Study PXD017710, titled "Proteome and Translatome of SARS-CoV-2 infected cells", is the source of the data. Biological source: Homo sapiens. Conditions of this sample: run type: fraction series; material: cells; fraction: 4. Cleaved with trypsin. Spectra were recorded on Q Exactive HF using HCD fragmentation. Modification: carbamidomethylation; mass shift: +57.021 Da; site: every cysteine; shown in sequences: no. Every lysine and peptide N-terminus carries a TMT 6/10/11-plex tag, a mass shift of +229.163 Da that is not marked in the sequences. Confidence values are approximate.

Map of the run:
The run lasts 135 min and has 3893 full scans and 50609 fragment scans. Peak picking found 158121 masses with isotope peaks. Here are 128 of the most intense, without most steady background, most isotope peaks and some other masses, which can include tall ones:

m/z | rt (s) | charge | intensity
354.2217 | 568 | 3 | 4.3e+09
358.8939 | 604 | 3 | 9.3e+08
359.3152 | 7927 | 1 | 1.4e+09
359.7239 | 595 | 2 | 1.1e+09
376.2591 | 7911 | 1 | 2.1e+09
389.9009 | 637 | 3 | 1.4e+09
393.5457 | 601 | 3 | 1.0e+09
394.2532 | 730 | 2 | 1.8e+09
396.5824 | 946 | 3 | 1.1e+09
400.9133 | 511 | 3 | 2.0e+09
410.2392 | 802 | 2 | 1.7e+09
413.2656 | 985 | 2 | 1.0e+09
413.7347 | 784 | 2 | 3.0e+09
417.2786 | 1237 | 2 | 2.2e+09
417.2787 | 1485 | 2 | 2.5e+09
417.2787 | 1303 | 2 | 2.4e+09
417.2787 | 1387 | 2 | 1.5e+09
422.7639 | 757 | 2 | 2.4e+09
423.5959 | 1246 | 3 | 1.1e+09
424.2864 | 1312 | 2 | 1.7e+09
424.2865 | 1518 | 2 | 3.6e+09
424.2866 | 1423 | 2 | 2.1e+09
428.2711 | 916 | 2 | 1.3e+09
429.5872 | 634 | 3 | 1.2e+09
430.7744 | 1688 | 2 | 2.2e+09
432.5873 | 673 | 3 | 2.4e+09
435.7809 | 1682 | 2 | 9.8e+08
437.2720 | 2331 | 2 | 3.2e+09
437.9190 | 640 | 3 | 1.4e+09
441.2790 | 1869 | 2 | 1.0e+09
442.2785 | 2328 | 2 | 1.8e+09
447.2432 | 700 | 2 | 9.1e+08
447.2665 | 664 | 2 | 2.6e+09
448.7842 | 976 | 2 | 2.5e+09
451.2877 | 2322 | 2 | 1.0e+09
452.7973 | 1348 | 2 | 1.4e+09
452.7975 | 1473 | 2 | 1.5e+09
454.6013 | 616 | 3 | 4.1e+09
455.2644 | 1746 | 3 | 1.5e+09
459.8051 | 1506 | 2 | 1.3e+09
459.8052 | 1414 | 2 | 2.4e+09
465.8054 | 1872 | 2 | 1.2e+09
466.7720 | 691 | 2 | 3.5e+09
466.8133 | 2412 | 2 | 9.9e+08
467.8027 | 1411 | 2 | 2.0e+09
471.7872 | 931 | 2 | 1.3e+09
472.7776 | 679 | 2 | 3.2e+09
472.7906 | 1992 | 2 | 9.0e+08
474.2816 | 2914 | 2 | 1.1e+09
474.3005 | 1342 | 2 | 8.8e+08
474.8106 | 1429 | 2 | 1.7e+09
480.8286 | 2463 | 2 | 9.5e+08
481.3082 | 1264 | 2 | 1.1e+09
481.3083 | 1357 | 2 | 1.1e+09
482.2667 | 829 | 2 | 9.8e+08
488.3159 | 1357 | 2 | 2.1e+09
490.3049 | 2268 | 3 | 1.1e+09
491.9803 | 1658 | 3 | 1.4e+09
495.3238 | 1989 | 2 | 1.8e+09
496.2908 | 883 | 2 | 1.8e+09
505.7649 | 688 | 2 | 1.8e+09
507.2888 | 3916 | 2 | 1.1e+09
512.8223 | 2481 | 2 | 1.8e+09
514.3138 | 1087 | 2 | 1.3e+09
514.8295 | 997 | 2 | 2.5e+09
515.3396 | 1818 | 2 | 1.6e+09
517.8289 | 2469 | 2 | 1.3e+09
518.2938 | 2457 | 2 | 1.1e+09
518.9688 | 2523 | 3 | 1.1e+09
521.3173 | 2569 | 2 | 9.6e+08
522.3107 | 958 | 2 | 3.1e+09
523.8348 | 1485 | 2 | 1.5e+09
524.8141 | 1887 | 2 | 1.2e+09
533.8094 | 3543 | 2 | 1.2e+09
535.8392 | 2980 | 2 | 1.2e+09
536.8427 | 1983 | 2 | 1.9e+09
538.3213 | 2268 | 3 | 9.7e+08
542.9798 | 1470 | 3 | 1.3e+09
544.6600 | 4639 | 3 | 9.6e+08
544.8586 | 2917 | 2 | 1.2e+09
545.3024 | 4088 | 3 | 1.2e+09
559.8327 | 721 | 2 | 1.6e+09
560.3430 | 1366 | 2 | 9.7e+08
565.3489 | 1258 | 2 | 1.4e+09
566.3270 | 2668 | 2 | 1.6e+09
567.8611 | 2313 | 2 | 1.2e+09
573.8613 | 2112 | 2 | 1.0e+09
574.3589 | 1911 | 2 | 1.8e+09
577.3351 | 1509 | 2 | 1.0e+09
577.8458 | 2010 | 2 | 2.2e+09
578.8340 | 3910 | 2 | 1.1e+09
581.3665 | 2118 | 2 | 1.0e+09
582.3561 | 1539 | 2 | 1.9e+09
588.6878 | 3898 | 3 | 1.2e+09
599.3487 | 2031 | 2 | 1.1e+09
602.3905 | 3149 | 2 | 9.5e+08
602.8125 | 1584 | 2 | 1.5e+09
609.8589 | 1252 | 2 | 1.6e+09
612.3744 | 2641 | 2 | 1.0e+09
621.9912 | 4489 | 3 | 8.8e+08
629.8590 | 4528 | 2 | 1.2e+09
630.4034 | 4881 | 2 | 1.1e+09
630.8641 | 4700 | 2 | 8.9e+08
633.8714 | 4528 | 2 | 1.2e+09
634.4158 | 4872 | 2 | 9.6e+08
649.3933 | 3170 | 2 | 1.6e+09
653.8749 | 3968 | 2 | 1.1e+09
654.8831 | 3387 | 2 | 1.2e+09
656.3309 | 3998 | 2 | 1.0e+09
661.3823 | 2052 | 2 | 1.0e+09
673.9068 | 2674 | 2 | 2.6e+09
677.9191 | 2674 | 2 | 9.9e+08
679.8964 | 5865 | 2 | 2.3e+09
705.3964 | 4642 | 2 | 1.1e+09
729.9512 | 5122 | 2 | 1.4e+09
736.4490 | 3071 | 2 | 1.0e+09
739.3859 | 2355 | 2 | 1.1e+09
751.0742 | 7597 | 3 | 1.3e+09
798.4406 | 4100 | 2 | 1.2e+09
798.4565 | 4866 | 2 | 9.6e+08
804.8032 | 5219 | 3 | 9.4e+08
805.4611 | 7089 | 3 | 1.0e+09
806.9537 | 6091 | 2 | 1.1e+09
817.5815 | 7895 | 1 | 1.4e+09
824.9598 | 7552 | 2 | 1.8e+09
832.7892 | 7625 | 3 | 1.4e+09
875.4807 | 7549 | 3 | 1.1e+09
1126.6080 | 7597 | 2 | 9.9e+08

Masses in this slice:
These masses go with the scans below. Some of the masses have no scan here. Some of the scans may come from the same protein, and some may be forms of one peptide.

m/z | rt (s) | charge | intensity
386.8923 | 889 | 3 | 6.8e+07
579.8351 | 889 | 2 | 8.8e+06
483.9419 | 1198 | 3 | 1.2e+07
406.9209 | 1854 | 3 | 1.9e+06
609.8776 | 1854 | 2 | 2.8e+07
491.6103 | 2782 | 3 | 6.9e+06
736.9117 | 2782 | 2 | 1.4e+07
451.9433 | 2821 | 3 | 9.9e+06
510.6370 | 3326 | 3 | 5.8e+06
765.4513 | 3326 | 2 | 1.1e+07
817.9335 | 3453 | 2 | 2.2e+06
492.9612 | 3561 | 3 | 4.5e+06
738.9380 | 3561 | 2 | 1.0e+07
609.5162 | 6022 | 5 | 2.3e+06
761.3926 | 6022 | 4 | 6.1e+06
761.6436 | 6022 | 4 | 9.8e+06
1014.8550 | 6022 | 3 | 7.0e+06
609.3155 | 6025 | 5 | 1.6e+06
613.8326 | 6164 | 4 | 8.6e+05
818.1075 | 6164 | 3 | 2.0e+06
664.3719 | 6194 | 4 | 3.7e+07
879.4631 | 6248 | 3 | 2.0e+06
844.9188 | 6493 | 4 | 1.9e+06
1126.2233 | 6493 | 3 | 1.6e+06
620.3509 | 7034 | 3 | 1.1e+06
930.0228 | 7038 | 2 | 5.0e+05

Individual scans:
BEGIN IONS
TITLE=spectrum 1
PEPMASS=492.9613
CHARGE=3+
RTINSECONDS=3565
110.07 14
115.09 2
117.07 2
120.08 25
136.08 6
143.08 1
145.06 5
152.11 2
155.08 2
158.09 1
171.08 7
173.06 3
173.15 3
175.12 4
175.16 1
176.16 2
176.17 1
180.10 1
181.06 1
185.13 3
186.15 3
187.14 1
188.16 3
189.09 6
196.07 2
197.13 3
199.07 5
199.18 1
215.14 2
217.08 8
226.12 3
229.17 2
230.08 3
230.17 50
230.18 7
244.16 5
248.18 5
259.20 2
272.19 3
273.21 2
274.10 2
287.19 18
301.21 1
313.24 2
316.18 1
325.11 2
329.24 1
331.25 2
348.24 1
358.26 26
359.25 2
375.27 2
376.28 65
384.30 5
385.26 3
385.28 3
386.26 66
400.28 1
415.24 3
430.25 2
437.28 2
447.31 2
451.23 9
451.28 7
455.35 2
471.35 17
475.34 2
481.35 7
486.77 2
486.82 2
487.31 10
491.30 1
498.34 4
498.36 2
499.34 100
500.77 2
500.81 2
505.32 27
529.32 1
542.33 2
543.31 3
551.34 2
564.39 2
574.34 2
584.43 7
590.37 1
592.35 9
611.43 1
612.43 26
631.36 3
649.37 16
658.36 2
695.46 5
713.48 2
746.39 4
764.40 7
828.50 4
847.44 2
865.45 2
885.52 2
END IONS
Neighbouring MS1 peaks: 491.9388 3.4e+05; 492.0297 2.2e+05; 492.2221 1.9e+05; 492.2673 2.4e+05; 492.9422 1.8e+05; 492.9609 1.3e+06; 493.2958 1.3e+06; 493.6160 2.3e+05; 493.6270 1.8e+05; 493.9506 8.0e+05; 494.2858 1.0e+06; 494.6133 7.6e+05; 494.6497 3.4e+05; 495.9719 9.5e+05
Ion assignments: 376.28 y1 +K, 505.32 y2 +E, 592.35 y3 +S, 649.37 y4 +G, 764.40 y5 +D, 865.45 y6 +T, 287.19 b1 +G, 386.26 b2 +V, 499.34 b3 +L, 612.43 b4 +L, 713.48 b5 +T, 828.50 b6 +D, 885.52 b7 +G, 359.25 y1-NH3, 487.31 y2-H2O, 244.16 y2-H2O++, 574.34 y3-H2O, 631.36 y4-H2O, 316.18 y4-H2O++, 746.39 y5-H2O, 847.44 y6-H2O, 695.46 b5-H2O, 259.20 a1, 358.26 a2, 471.35 a3, 584.43 a4, 117.07 internal GS-CO, 145.06 internal GS, 173.06 internal DG, 187.14 internal LT-CO, 189.09 internal TD-CO, 197.13 internal LT-H2O, 199.07 internal TD-H2O, 215.14 internal LT, 217.08 internal TD, 274.10 internal TDG, 230.17 tag ion
ID: GVLLTDGSEK (confident)

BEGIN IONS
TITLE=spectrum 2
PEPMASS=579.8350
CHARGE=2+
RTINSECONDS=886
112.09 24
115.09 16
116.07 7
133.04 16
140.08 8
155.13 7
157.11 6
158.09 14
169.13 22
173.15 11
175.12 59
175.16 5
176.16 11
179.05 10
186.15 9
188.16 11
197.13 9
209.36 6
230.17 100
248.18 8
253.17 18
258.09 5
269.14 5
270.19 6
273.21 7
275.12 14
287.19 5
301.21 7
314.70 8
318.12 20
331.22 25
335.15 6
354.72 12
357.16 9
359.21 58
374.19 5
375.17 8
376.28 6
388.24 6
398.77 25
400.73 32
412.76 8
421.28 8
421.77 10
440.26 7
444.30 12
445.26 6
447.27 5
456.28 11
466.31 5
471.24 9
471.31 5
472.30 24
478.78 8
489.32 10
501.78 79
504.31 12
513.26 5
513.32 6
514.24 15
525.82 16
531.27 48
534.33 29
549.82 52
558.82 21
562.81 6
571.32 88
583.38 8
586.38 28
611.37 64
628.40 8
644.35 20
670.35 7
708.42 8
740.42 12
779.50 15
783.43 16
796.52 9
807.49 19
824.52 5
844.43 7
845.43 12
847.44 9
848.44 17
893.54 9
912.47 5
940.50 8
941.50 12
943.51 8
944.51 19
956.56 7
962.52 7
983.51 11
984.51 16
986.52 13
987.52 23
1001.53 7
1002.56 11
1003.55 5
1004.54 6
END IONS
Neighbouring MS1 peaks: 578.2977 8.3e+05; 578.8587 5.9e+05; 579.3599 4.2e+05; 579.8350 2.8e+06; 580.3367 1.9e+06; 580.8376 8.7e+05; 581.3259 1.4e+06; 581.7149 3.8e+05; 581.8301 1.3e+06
Ion assignments: 175.12 y1 +R, 335.15 y2 +C, 531.27 y4 +PV, 400.73 y6++ +IR, 359.21 b1 +E, 472.30 b2 +I, 628.40 b3 +R, 824.52 b5 +PV, 412.76 b5++, 157.11 y1-H2O, 158.09 y1-NH3, 318.12 y2-NH3, 513.26 y4-H2O, 514.24 y4-NH3, 670.35 y5-NH3, 783.43 y6-NH3, 611.37 b3-NH3, 708.42 b4-NH3, 354.72 b4-NH3++, 807.49 b5-NH3, 331.22 a1, 444.30 a2, 796.52 a5, 571.32 p-NH3++, 357.16 internal PVC, 466.31 internal IRPV, 112.09 imm. R-NH3, 133.04 imm. C(cam), 230.17 tag ion
ID: EIRPVCR (fairly confident)

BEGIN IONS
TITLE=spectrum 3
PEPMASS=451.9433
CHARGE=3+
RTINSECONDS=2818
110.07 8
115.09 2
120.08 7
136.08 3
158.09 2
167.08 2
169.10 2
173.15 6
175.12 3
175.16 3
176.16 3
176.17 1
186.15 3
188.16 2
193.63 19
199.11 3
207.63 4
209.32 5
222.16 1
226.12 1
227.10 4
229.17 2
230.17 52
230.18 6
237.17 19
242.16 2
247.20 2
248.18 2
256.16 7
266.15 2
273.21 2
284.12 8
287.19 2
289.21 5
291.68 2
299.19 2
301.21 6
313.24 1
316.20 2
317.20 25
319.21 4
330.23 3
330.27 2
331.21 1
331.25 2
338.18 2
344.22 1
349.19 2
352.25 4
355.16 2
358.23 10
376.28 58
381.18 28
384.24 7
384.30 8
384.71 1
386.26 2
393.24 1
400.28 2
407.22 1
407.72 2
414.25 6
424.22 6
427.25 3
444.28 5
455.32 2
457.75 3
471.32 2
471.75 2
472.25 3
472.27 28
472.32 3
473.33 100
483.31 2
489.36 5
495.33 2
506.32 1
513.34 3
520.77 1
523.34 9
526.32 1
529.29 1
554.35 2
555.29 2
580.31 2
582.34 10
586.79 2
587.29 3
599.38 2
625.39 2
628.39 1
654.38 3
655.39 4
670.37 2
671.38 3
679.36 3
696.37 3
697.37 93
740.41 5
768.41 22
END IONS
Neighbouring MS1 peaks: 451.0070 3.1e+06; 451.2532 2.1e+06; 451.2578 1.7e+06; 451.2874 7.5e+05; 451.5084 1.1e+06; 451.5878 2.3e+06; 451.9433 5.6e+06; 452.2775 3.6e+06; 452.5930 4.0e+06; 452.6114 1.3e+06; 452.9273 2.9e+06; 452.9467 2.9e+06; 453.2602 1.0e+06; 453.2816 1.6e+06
Ion assignments: 376.28 y1 +K, 473.33 y2 +P, 237.17 y2++, 317.20 b1 +S, 414.25 b2 +P, 582.34 b4 +PA, 697.37 b5 +D, 768.41 b6 +A, 455.32 y2-H2O, 679.36 b5-H2O, 289.21 a1, 386.26 a2, 483.31 a3, 554.35 a4, 740.41 a6, 169.10 internal PA, 266.15 internal PPA, 284.12 internal PAD, 355.16 internal PADA, 381.18 internal PPAD, 230.17 tag ion
ID: SPPADAIPK (confident)

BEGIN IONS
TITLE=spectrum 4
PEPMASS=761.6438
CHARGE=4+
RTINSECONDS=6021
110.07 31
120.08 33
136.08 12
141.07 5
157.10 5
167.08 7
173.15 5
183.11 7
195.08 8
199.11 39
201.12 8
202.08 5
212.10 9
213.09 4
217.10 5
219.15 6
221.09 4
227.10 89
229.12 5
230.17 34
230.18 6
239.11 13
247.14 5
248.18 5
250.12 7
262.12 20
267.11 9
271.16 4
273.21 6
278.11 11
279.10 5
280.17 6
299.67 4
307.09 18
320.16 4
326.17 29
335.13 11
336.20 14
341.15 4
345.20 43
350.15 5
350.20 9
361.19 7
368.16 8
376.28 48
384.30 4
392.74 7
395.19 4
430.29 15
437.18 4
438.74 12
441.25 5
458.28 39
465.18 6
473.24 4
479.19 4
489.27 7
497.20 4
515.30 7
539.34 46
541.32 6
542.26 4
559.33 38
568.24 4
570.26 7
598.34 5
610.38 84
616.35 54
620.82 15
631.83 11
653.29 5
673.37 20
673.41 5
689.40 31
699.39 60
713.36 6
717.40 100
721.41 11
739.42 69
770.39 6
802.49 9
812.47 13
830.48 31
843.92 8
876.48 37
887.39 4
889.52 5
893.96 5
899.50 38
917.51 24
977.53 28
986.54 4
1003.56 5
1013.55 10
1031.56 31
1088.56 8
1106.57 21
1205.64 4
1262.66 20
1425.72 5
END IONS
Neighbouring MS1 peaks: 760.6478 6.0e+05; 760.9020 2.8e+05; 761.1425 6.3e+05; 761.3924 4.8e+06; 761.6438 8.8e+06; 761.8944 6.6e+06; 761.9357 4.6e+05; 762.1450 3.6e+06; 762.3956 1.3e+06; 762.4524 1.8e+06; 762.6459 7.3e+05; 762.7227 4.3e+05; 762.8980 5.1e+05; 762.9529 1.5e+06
Ion assignments: 376.28 y1 +K, 539.34 y2 +Y, 610.38 y3 +A, 739.42 y4 +E, 876.48 y5 +H, 438.74 y5++, 977.53 y6 +T, 489.27 y6++, 1106.57 y7 +E, 1205.64 y8 +V, 1262.66 y9 +G, 631.83 y9++, 1425.72 y10 +Y, 713.36 y10++, 770.39 y11++ +N, 843.92 y12++ +F, 345.20 b1 +D, 458.28 b2 +I, 559.33 b3 +T, 616.35 b4 +G, 717.40 b5 +T, 830.48 b6 +L, 917.51 b7 +S, 1031.56 b8 +N, 721.41 y4-H2O, 1088.56 y7-H2O, 541.32 b3-H2O, 598.34 b4-H2O, 699.39 b5-H2O, 812.47 b6-H2O, 899.50 b7-H2O, 1013.55 b8-H2O, 430.29 a2, 689.40 a5, 802.49 a6, 889.52 a7, 1003.56 a8, 157.10 internal GV, 183.11 internal LS-H2O, 199.11 internal PE-CO, 201.12 internal LS, 202.08 internal SN, 212.10 internal NP, 219.15 internal VF-CO, 221.09 internal YG, 227.10 internal PE, 229.12 internal EV, 239.11 internal TH, 247.14 internal VF, 250.12 internal NY-CO, 262.12 internal FN, 267.11 internal HE, 278.11 internal NY, 320.16 internal YGV, 326.17 internal PEV, 335.13 internal NYG, 341.15 internal NPE, 350.15 internal ETH-H2O, 361.19 internal VFN, 368.16 internal ETH, 473.24 internal PEVF, 497.20 internal ETHE, 110.07 imm. H, 120.08 imm. F, 136.08 imm. Y, 230.17 tag ion
ID: DITGTLSNPEVFNYGVETHEAYK picked at isotope +1 (confident)

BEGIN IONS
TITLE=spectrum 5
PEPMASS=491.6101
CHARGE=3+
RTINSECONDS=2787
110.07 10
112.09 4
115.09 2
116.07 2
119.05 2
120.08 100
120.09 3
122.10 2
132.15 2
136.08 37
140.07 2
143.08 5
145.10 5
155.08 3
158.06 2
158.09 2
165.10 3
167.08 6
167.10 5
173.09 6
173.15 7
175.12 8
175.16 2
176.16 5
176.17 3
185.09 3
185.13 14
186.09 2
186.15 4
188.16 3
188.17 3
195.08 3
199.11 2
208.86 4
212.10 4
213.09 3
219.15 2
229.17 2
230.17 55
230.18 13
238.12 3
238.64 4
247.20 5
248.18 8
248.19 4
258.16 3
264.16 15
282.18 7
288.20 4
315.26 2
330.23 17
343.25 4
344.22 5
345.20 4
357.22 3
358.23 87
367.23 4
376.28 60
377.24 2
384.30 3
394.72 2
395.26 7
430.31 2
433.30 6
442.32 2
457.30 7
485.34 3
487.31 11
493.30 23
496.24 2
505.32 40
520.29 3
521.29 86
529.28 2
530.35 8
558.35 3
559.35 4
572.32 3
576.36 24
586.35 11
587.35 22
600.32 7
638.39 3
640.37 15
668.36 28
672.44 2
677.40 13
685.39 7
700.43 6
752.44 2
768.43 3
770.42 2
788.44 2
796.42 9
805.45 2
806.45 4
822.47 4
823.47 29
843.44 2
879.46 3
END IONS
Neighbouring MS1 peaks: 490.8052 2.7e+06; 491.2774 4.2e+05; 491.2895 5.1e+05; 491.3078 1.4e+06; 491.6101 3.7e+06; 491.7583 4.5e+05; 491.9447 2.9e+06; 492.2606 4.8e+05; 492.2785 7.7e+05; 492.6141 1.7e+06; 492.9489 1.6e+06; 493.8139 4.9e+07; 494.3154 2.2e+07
Ion assignments: 376.28 y1 +K, 505.32 y2 +E, 576.36 y3 +A, 677.40 y4 +T, 358.23 b1 +Q, 521.29 b2 +Y, 668.36 b3 +F, 796.42 b4 +Q, 487.31 y2-H2O, 558.35 y3-H2O, 788.44 y5-NH3, 394.72 y5-NH3++, 879.46 b5-H2O, 330.23 a1, 493.30 a2, 640.37 a3, 768.43 a4, 145.10 internal TA-CO, 155.08 internal TA-H2O, 173.09 internal TA, 120.08 imm. F, 136.08 imm. Y, 230.17 tag ion
ID: QYFQTAEK (confident)

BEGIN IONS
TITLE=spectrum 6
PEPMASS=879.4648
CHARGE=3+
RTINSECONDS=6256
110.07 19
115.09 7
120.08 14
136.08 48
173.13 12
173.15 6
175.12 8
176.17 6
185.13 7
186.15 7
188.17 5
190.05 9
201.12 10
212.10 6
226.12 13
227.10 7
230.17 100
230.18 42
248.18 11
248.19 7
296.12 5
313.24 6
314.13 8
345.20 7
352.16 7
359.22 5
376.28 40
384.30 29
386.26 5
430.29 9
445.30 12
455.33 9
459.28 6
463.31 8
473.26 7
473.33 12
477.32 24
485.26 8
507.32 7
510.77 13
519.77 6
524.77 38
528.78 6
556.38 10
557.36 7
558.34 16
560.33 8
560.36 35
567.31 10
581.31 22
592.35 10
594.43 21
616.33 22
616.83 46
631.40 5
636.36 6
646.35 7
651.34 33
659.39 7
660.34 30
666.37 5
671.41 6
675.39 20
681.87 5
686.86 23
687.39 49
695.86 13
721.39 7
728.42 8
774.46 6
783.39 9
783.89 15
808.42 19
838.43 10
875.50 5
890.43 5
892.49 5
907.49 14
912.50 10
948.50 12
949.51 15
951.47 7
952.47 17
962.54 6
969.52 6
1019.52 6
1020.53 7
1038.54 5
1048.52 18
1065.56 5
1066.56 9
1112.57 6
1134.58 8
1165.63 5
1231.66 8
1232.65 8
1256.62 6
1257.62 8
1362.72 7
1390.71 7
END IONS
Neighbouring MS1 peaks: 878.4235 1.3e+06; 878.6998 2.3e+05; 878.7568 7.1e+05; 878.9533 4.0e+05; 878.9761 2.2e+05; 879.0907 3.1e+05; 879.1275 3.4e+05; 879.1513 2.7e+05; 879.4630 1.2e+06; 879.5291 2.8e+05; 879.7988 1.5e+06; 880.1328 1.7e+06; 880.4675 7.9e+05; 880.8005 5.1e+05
Ion assignments: 376.28 y1 +K, 477.32 y2 +T, 592.35 y3 +D, 721.39 y4 +E, 808.42 y5 +S, 907.49 y6 +V, 430.29 b2 +TV, 558.34 b3 +Q, 687.39 b4 +E, 912.50 b6 +PQ, 969.52 b7 +G, 581.31 y9-NH3++, 1232.65 y10-NH3, 616.83 y10-NH3++, 1038.54 b8-H2O, 1256.62 b10-H2O, 659.39 a4, 230.17 tag ion, 1257.62 b10-H2O iso1
ID: TVQEPQGSMSIAASLVSEDTK (confident)

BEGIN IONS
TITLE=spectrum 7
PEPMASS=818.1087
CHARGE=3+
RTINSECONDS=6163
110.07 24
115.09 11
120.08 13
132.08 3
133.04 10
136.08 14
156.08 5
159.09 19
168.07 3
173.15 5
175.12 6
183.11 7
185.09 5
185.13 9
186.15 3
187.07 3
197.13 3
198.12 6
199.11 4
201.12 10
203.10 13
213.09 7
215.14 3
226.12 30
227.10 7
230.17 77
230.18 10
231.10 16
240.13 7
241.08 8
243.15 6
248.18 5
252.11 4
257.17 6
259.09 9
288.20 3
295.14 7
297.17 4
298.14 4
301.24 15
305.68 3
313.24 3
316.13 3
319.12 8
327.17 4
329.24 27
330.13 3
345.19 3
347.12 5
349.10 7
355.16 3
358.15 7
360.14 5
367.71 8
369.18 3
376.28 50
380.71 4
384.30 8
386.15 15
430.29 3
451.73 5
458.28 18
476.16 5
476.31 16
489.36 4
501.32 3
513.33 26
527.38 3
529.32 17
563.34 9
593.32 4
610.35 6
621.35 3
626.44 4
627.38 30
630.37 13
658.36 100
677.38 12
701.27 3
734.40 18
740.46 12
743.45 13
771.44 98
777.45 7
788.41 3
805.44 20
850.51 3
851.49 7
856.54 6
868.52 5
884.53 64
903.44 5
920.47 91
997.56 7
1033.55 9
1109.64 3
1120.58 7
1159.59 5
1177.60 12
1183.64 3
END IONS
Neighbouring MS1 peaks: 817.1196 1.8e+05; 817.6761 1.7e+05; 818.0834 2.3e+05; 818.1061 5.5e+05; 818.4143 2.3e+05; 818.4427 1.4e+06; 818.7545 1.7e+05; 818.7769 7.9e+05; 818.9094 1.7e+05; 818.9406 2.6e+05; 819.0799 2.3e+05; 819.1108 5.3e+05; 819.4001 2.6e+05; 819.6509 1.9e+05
Ion assignments: 376.28 y1 +K, 513.33 y2 +H, 257.17 y2++, 627.38 y3 +N, 740.46 y4 +I, 868.52 y5 +Q, 997.56 y6 +E, 1183.64 y7 +W, 329.24 b1 +V, 458.28 b2 +E, 529.32 b3 +A, 658.36 b4 +E, 771.44 b5 +L, 884.53 b6 +L, 1109.64 b8 +PQ, 610.35 y3-NH3, 305.68 y3-NH3++, 851.49 y5-NH3, 301.24 a1, 430.29 a2, 501.32 a3, 630.37 a4, 743.45 a5, 856.54 a6, 198.12 internal PQ-CO, 226.12 internal PQ, 252.11 internal NH, 316.13 internal WE, 319.12 internal CW-CO, 330.13 internal EAE, 347.12 internal CW, 386.15 internal PQC, 476.16 internal CWE, 701.27 internal PQCWE, 110.07 imm. H, 133.04 imm. C(cam), 159.09 imm. W, 230.17 tag ion
ID: VEAELLPQCWEQINHK (confident)

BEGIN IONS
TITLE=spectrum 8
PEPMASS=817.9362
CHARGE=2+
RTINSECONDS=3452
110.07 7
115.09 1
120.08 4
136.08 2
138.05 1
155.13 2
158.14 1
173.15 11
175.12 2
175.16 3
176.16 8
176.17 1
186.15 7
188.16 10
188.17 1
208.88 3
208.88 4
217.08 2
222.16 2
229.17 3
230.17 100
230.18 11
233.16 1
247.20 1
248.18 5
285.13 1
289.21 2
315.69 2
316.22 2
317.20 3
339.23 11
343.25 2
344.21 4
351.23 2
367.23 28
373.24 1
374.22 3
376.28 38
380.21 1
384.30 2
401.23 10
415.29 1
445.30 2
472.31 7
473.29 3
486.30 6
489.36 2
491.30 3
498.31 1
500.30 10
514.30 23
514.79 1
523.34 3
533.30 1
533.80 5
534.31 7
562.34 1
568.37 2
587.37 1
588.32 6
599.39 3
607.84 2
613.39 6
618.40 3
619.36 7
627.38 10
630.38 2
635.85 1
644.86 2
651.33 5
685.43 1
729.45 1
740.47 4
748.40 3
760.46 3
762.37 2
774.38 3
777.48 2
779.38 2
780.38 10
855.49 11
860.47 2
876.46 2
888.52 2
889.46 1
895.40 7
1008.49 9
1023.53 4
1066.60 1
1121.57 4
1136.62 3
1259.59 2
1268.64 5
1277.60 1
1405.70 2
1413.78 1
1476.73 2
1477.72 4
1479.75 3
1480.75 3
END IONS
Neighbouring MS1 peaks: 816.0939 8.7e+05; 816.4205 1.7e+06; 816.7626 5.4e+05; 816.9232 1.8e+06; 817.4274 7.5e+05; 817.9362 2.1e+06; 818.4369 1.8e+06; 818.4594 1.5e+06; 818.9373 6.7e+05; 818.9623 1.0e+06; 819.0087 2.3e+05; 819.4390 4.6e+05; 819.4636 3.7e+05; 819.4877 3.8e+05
Ion assignments: 376.28 y1 +K, 491.30 y2 +D, 651.33 y3 +C, 780.38 y4 +E, 895.40 y5 +D, 1008.49 y6 +L, 1121.57 y7 +I, 1268.64 y8 +F, 367.23 b1 +H, 514.30 b2 +F, 627.38 b3 +I, 740.47 b4 +L, 855.49 b5 +D, 1259.59 b8 +ECD, 473.29 y2-H2O, 762.37 y4-H2O, 339.23 a1, 486.30 a2, 599.39 a3, 110.07 imm. H, 120.08 imm. F, 230.17 tag ion
ID: HFILDECDK (confident)

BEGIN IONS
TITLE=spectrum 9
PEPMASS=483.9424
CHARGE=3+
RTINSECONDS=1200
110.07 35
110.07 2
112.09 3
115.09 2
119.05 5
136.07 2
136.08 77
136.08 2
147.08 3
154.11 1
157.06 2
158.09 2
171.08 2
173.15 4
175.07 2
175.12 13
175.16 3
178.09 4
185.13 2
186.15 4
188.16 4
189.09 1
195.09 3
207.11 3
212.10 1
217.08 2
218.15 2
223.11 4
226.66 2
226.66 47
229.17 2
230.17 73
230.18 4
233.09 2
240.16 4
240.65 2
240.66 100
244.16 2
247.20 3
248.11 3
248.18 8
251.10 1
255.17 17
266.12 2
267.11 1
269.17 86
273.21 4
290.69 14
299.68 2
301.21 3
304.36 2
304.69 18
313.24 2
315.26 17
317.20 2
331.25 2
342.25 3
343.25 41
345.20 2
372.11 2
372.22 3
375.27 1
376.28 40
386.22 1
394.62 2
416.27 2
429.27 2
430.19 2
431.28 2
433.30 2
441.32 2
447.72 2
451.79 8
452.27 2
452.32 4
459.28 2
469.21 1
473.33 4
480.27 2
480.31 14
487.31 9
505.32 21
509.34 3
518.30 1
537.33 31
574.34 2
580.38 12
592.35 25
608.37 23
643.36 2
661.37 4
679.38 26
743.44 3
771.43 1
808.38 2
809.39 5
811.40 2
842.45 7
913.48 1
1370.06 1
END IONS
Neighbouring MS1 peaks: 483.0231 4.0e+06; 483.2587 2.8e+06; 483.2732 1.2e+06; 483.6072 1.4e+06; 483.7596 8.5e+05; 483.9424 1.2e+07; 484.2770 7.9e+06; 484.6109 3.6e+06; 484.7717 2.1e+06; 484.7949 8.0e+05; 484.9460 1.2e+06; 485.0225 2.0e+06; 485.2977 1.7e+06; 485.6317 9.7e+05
Ion assignments: 376.28 y1 +K, 505.32 y2 +E, 592.35 y3 +S, 679.38 y4 +S, 842.45 y5 +Y, 913.48 y6 +A, 343.25 b1 +I, 480.31 b2 +H, 240.66 b2++, 537.33 b3 +G, 269.17 b3++, 608.37 b4 +A, 304.69 b4++, 771.43 b5 +Y, 386.22 b5++, 487.31 y2-H2O, 244.16 y2-H2O++, 574.34 y3-H2O, 661.37 y4-H2O, 315.26 a1, 452.32 a2, 509.34 a3, 580.38 a4, 743.44 a5, 147.08 internal SS-CO, 157.06 internal SS-H2O, 175.07 internal SS, 189.09 internal SE-CO, 195.09 internal HG, 217.08 internal SE, 223.11 internal YS-CO, 233.09 internal YS-H2O, 251.10 internal YS, 266.12 internal HGA, 110.07 imm. H, 136.08 imm. Y, 230.17 tag ion
ID: IHGAYSSEK (confident)

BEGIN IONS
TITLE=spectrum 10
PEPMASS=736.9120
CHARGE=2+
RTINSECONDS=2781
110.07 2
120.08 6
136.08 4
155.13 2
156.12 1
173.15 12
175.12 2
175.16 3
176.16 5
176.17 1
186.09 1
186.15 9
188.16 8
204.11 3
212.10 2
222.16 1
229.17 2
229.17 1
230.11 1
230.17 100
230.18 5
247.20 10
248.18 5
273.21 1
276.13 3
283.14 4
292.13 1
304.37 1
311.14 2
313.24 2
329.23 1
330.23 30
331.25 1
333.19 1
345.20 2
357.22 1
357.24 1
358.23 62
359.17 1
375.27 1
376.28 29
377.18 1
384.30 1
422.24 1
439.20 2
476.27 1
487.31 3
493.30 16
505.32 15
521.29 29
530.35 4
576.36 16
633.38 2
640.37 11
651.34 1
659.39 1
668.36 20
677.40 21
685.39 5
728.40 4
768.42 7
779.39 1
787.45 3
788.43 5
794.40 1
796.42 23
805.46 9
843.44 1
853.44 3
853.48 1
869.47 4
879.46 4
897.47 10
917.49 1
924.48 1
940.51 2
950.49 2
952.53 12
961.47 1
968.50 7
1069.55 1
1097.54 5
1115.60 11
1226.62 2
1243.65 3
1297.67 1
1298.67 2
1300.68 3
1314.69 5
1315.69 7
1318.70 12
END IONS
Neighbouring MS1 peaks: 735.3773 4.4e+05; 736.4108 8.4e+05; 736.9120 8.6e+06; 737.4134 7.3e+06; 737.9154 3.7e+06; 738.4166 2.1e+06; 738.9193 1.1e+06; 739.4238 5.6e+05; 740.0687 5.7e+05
The same neutral mass as scan 5, in a different charge state and at about the same time. The peaks in common include scan 5's b1, b2, b3, b4, y1, y2, y3 and y4.
Ion assignments: 376.28 y1 +K, 505.32 y2 +E, 576.36 y3 +A, 677.40 y4 +T, 805.46 y5 +Q, 952.53 y6 +F, 1115.60 y7 +Y, 358.23 b1 +Q, 521.29 b2 +Y, 668.36 b3 +F, 796.42 b4 +Q, 897.47 b5 +T, 968.50 b6 +A, 1097.54 b7 +E, 487.31 y2-H2O, 659.39 y4-H2O, 787.45 y5-H2O, 788.43 y5-NH3, 651.34 b3-NH3, 779.39 b4-NH3, 879.46 b5-H2O, 950.49 b6-H2O, 330.23 a1, 493.30 a2, 640.37 a3, 768.42 a4, 869.47 a5, 940.51 a6, 1069.55 a7, 728.40 p-NH3++, 212.10 internal QT-H2O, 230.11 internal QT, 276.13 internal FQ, 283.14 internal YF-CO, 311.14 internal YF, 359.17 internal FQT-H2O, 377.18 internal FQT, 439.20 internal YFQ, 120.08 imm. F, 136.08 imm. Y, 230.17 tag ion
ID: QYFQTAEK (confident)

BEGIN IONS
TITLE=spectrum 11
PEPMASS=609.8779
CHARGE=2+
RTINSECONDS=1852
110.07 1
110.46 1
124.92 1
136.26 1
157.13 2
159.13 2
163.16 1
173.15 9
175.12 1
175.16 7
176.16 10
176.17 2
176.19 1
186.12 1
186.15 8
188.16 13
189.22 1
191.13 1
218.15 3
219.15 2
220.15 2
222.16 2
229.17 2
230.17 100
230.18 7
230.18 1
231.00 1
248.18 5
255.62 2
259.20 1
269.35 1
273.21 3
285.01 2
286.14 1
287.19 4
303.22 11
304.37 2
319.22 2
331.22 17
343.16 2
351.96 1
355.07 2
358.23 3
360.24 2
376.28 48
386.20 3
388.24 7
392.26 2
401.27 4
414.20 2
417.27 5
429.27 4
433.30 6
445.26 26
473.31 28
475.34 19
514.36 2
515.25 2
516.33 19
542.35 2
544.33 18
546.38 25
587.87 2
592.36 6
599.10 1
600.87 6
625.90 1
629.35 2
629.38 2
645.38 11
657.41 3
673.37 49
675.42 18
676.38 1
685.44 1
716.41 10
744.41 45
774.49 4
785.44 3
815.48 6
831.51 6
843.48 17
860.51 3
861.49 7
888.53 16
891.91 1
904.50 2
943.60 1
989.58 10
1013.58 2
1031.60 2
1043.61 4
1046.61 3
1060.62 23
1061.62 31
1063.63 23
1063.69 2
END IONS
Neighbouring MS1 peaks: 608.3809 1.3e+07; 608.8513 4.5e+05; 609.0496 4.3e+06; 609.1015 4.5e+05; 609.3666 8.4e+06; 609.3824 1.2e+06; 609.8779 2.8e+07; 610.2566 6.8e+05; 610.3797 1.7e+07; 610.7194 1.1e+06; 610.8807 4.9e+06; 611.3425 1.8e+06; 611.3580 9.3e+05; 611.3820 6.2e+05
Ion assignments: 376.28 y1 +K, 475.34 y2 +V, 546.38 y3 +A, 675.42 y4 +E, 774.49 y5 +V, 831.51 y6 +G, 888.53 y7 +G, 331.22 b1 +T, 388.24 b2 +G, 445.26 b3 +G, 544.33 b4 +V, 673.37 b5 +E, 744.41 b6 +A, 843.48 b7 +V, 657.41 y4-H2O, 303.22 a1, 360.24 a2, 417.27 a3, 516.33 a4, 645.38 a5, 716.41 a6, 815.48 a7, 600.87 p-H2O++, 286.14 internal GVE, 343.16 internal GGVE, 230.17 tag ion
ID: TGGVEAVK (confident)
Probably co-isolated: AGALGADGK, charge 2, m/z 609.37; its peaks: 358.23 b2, 429.27 b3, 433.30 y2, 542.35 b4, 676.38 y5, 785.44 b7, 860.51 y7

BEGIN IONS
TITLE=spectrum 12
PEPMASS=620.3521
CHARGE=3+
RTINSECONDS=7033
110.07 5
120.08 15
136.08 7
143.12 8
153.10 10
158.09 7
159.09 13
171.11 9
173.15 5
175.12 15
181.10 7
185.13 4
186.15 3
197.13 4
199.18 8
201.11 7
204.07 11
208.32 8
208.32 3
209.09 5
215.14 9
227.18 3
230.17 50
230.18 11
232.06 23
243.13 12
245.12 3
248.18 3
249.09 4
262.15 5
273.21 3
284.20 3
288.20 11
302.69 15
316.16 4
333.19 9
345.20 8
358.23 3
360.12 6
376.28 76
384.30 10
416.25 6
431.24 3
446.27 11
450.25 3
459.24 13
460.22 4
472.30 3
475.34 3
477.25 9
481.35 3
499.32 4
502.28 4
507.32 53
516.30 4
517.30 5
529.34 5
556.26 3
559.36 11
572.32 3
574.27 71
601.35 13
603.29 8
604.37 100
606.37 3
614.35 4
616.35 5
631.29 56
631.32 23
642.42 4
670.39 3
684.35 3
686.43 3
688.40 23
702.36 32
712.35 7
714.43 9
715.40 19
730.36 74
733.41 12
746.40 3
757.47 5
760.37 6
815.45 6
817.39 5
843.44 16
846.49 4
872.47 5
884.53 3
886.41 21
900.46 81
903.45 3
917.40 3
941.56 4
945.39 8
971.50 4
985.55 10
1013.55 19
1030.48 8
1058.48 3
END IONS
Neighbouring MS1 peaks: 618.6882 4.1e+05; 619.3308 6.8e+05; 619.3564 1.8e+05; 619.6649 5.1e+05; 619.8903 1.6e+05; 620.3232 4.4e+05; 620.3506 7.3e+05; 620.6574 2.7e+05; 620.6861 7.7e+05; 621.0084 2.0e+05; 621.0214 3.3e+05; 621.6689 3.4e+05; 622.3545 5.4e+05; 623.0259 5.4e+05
Ion assignments: 376.28 y1 +K, 507.32 y2 +M, 604.37 y3 +P, 302.69 y3++, 733.41 y4 +E, 846.49 y5 +L, 345.20 b1 +D, 459.24 b2 +N, 574.27 b3 +N(+0.98), 631.29 b4 +G, 730.36 b5 +V, 843.44 b6 +I, 900.46 b7 +G, 1013.55 b8 +L, 715.40 y4-H2O, 606.37 y9-NH3++, 556.26 b3-H2O, 712.35 b5-H2O, 431.24 a2, 603.29 a4, 702.36 a5, 815.45 a6, 872.47 a7, 985.55 a8, 614.35 p-H2O+++, 143.12 internal IG-CO, 171.11 internal IG, 199.18 internal LL-CO, 215.14 internal LE-CO, 227.18 internal LL, 243.13 internal LE, 284.20 internal IGL, 230.17 tag ion
ID: DNN(+0.98)GVIGLLEPMK (fairly confident)

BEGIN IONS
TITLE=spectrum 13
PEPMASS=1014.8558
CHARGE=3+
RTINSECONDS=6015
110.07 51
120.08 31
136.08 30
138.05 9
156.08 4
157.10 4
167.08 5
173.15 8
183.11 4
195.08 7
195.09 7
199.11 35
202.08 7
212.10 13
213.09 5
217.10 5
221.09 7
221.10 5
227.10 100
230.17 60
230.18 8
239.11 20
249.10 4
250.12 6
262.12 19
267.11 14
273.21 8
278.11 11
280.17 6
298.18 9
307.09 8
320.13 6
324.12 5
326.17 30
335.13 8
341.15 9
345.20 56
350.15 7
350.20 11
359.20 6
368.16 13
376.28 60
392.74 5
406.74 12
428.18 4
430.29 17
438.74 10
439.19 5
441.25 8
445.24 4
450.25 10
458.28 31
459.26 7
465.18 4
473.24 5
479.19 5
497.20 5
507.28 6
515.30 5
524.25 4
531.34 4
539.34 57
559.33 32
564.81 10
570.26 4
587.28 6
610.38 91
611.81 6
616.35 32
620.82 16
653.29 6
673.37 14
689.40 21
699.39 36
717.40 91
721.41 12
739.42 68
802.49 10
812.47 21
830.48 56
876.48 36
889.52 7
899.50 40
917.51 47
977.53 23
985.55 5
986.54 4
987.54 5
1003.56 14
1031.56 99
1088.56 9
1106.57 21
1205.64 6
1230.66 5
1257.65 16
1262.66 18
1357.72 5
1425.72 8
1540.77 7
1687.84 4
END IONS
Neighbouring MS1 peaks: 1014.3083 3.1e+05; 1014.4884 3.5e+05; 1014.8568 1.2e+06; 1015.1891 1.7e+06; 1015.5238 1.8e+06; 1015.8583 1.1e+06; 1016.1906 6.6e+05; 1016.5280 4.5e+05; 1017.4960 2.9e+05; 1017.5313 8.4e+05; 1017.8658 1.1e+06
Ion assignments: 376.28 y1 +K, 539.34 y2 +Y, 610.38 y3 +A, 739.42 y4 +E, 876.48 y5 +H, 438.74 y5++, 977.53 y6 +T, 1106.57 y7 +E, 1205.64 y8 +V, 1262.66 y9 +G, 1425.72 y10 +Y, 345.20 b1 +D, 458.28 b2 +I, 559.33 b3 +T, 616.35 b4 +G, 717.40 b5 +T, 830.48 b6 +L, 917.51 b7 +S, 1031.56 b8 +N, 1257.65 b10 +PE, 721.41 y4-H2O, 1088.56 y7-H2O, 699.39 b5-H2O, 812.47 b6-H2O, 899.50 b7-H2O, 430.29 a2, 531.34 a3, 689.40 a5, 802.49 a6, 889.52 a7, 1003.56 a8, 157.10 internal GV, 199.11 internal PE-CO, 202.08 internal SN, 212.10 internal NP, 221.09 internal YG, 221.10 internal TH-H2O, 227.10 internal PE, 239.11 internal TH, 249.10 internal HE-H2O, 250.12 internal NY-CO, 262.12 internal FN, 267.11 internal HE, 278.11 internal NY, 326.17 internal PEV, 335.13 internal NYG, 341.15 internal NPE, 350.15 internal ETH-H2O, 368.16 internal ETH, 428.18 internal SNPE, 439.19 internal THEA, 473.24 internal PEVF, 497.20 internal ETHE, 524.25 internal VFNY, 587.28 internal PEVFN, 110.07 imm. H, 120.08 imm. F, 136.08 imm. Y, 230.17 tag ion
ID: DITGTLSNPEVFNYGVETHEAYK (confident)

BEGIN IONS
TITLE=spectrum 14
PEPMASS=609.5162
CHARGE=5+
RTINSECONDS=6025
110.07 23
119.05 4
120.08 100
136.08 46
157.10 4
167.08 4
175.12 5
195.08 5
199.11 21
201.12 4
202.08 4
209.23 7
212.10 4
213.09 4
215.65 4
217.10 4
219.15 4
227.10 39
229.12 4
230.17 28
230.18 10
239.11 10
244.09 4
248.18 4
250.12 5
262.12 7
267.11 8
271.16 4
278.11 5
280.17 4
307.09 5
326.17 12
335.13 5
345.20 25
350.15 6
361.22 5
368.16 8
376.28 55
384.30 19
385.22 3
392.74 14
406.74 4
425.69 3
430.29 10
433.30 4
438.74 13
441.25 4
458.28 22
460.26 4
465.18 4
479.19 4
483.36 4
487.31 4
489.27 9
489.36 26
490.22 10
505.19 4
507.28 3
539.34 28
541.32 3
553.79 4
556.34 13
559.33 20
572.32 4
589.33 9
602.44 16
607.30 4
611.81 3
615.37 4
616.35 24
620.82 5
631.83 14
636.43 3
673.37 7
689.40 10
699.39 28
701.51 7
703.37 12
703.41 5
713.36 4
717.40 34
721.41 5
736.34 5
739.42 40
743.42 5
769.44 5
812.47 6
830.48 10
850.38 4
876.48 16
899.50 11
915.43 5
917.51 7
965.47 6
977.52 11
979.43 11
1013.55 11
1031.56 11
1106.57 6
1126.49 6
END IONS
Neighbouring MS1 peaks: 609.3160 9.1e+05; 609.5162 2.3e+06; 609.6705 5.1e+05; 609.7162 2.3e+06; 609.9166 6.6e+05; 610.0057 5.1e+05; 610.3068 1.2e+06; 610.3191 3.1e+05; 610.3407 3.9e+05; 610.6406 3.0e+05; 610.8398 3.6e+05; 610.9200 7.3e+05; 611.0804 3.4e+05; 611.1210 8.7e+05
Ion assignments: 376.28 y1 +K, 539.34 y2 +Y, 739.42 y4 +EA, 876.48 y5 +H, 438.74 y5++, 977.52 y6 +T, 489.27 y6++, 1106.57 y7 +E, 553.79 y7++, 631.83 y9++ +GV, 713.36 y10++ +Y, 345.20 b1 +D, 458.28 b2 +I, 559.33 b3 +T, 616.35 b4 +G, 717.40 b5 +T, 830.48 b6 +L, 917.51 b7 +S, 1031.56 b8 +N, 721.41 y4-H2O, 541.32 b3-H2O, 699.39 b5-H2O, 812.47 b6-H2O, 899.50 b7-H2O, 1013.55 b8-H2O, 430.29 a2, 689.40 a5, 157.10 internal GV, 199.11 internal PE-CO, 201.12 internal LS, 202.08 internal SN, 212.10 internal NP, 227.10 internal PE, 229.12 internal EV, 239.11 internal TH, 250.12 internal NY-CO, 262.12 internal FN, 267.11 internal HE, 278.11 internal NY, 326.17 internal PEV, 335.13 internal NYG, 350.15 internal ETH-H2O, 368.16 internal ETH, 110.07 imm. H, 120.08 imm. F, 136.08 imm. Y, 230.17 tag ion
ID: DITGTLSNPEVFNYGVETHEAYK picked at isotope +1 (confident)

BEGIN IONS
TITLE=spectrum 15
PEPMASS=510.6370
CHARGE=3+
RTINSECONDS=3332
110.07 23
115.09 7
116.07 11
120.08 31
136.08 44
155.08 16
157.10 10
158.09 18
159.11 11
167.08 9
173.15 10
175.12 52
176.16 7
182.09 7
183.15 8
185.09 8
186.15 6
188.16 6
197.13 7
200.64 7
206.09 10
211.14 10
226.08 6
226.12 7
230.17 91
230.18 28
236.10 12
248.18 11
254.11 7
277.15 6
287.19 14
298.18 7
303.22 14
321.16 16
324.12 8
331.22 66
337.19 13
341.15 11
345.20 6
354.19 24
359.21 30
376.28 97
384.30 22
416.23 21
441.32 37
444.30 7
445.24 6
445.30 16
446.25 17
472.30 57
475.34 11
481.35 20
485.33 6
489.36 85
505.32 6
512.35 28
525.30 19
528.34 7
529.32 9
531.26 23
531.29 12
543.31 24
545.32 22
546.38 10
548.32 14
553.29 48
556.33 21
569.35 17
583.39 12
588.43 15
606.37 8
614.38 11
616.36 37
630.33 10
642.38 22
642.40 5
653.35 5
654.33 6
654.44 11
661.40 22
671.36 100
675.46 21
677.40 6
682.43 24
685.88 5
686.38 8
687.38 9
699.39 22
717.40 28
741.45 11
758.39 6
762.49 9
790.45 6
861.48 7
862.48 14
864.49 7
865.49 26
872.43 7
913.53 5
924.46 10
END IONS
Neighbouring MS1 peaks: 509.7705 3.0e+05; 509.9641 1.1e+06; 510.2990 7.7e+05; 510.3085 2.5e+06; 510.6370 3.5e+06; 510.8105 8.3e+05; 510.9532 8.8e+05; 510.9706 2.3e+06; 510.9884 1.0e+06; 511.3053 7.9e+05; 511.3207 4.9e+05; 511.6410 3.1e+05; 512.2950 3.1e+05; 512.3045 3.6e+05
Ion assignments: 376.28 y1 +K, 489.36 y2 +L, 588.43 y3 +V, 675.46 y4 +S, 762.49 y5 +S, 331.22 b1 +T, 556.33 b3 +PQ, 671.36 b4 +D, 543.31 y8-NH3++, 653.35 b4-H2O, 654.33 b4-NH3, 924.46 b7-H2O, 303.22 a1, 528.34 a3, 341.15 internal PQD, 230.17 tag ion
ID: TPQDPSSVLK (confident)
Probably co-isolated: AANGVVLATEK, charge 3, m/z 510.98; its peaks: 505.32 y2, 606.37 y3, 642.38 b5, 677.40 y4, 741.45 b6

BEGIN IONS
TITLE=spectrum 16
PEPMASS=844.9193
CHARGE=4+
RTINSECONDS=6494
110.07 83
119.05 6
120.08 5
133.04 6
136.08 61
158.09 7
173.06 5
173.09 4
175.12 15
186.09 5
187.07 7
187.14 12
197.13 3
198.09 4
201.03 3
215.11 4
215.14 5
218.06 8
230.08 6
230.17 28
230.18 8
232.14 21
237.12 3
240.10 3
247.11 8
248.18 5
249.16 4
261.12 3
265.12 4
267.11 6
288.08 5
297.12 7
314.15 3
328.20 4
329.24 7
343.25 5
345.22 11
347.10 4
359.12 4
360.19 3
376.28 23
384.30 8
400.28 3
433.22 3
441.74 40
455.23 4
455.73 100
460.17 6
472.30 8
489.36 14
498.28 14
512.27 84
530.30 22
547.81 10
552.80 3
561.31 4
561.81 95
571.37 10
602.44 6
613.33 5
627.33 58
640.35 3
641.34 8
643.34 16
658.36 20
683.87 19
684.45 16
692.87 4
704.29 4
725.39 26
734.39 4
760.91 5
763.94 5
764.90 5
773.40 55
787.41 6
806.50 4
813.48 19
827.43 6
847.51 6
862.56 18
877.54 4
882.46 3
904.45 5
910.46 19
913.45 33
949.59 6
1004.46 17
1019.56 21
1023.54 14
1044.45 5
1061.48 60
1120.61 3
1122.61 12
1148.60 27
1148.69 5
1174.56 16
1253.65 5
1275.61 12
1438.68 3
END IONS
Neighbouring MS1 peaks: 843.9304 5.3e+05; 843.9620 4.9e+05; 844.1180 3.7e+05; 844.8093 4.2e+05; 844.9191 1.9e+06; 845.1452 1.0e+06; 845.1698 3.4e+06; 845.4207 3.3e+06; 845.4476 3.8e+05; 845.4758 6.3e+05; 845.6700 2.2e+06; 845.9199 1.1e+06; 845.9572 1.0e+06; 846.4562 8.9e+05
Ion assignments: 175.12 y1 +R, 232.14 y2 +G, 345.22 y3 +L, 530.30 y5 +GQ, 787.41 y7 +EQ, 1004.46 y9 +CG, 1061.48 y10 +G, 1174.56 y11 +L, 1275.61 y12 +T, 1438.68 y13 +Y, 329.24 b1 +V, 400.28 b2 +A, 773.40 b6, 910.46 b7 +H, 455.73 b7++, 1023.54 b8 +L, 512.27 b8++, 1122.61 b9 +V, 561.81 b9++, 1253.65 b10 +M, 627.33 b10++, 683.87 b11++ +L, 734.39 b12++ +T, 827.43 b14++ +AD, 913.45 b16++ +GD, 158.09 y1-NH3, 215.11 y2-NH3, 328.20 y3-NH3, 1044.45 y10-NH3, 552.80 b9-H2O++, 725.39 b12-H2O++, 760.91 b13-H2O++, 904.45 b16-H2O++, 882.46 a7, 173.06 internal DG, 173.09 internal TA, 186.09 internal QG, 187.07 internal AD, 187.14 internal LT-CO, 197.13 internal LT-H2O, 215.14 internal LT, 218.06 internal GC, 237.12 internal YT-CO, 247.11 internal YT-H2O, 265.12 internal YT, 288.08 internal DGD, 314.15 internal QGQ, 347.10 internal CGE, 359.12 internal ADGD, 110.07 imm. H, 133.04 imm. C(cam), 136.08 imm. Y, 230.17 tag ion
ID: VASGNDHLVMLTADGDLYTLGCGEQGQLGR (confident)

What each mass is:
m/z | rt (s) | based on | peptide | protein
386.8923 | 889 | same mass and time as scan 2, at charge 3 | EIRPVCR | DDX39B
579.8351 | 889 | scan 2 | EIRPVCR | DDX39B
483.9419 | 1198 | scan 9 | IHGAYSSEK | GNL1
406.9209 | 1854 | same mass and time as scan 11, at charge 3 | TGGVEAVK | WASL
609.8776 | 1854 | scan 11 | TGGVEAVK | WASL
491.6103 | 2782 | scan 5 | QYFQTAEK | MRE11
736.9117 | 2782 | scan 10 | QYFQTAEK | MRE11
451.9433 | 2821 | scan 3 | SPPADAIPK | RCC1
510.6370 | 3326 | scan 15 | TPQDPSSVLK | GNL1
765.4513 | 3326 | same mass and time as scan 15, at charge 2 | TPQDPSSVLK | GNL1
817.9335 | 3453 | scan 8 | HFILDECDK | DDX39B
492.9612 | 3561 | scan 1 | GVLLTDGSEK | SMARCA4
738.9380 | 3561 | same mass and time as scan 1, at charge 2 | GVLLTDGSEK | SMARCA4
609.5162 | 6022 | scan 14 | DITGTLSNPEVFNYGVETHEAYK picked at isotope +1 | NQO2
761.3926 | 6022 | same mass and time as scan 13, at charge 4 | DITGTLSNPEVFNYGVETHEAYK | NQO2
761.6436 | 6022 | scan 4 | DITGTLSNPEVFNYGVETHEAYK picked at isotope +1 | NQO2
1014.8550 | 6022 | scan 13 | DITGTLSNPEVFNYGVETHEAYK | NQO2
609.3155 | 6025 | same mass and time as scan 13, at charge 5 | DITGTLSNPEVFNYGVETHEAYK | NQO2
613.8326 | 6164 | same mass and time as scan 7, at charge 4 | VEAELLPQCWEQINHK | RELCH (or a close relative)
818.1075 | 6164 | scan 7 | VEAELLPQCWEQINHK | RELCH (or a close relative)
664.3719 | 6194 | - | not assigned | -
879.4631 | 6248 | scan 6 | TVQEPQGSMSIAASLVSEDTK | RELCH (or a close relative)
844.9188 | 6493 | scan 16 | VASGNDHLVMLTADGDLYTLGCGEQGQLGR | RCC1
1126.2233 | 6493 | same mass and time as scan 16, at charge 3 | VASGNDHLVMLTADGDLYTLGCGEQGQLGR | RCC1
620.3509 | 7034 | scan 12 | DNN(+0.98)GVIGLLEPMK | RCC1
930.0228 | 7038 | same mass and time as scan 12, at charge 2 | DNN(+0.98)GVIGLLEPMK | RCC1

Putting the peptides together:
- Scans 2 and 8: 2 peptides of Spliceosome RNA helicase DDX39B (DDX39B, Q13838). These scans cover residues 192-200 and 234-240 of its 428 residues.
- Scans 3, 12 and 16: 3 peptides of Regulator of chromosome condensation (RCC1, P18754). These scans cover residues 11-19, 148-160 and 177-206 of its 421 residues.
- Scans 6 and 7: 2 peptides of Isoform 2 of RAB11-binding protein RELCH (RELCH, Q9P260-2). These scans cover residues 597-612 and 1205-1225 of its 1250 residues. Each could also come from a close relative.
- Scans 9 and 15: 2 peptides of Guanine nucleotide-binding protein-like 1 (GNL1, P36915). These scans cover residues 159-167 and 263-272 of its 607 residues.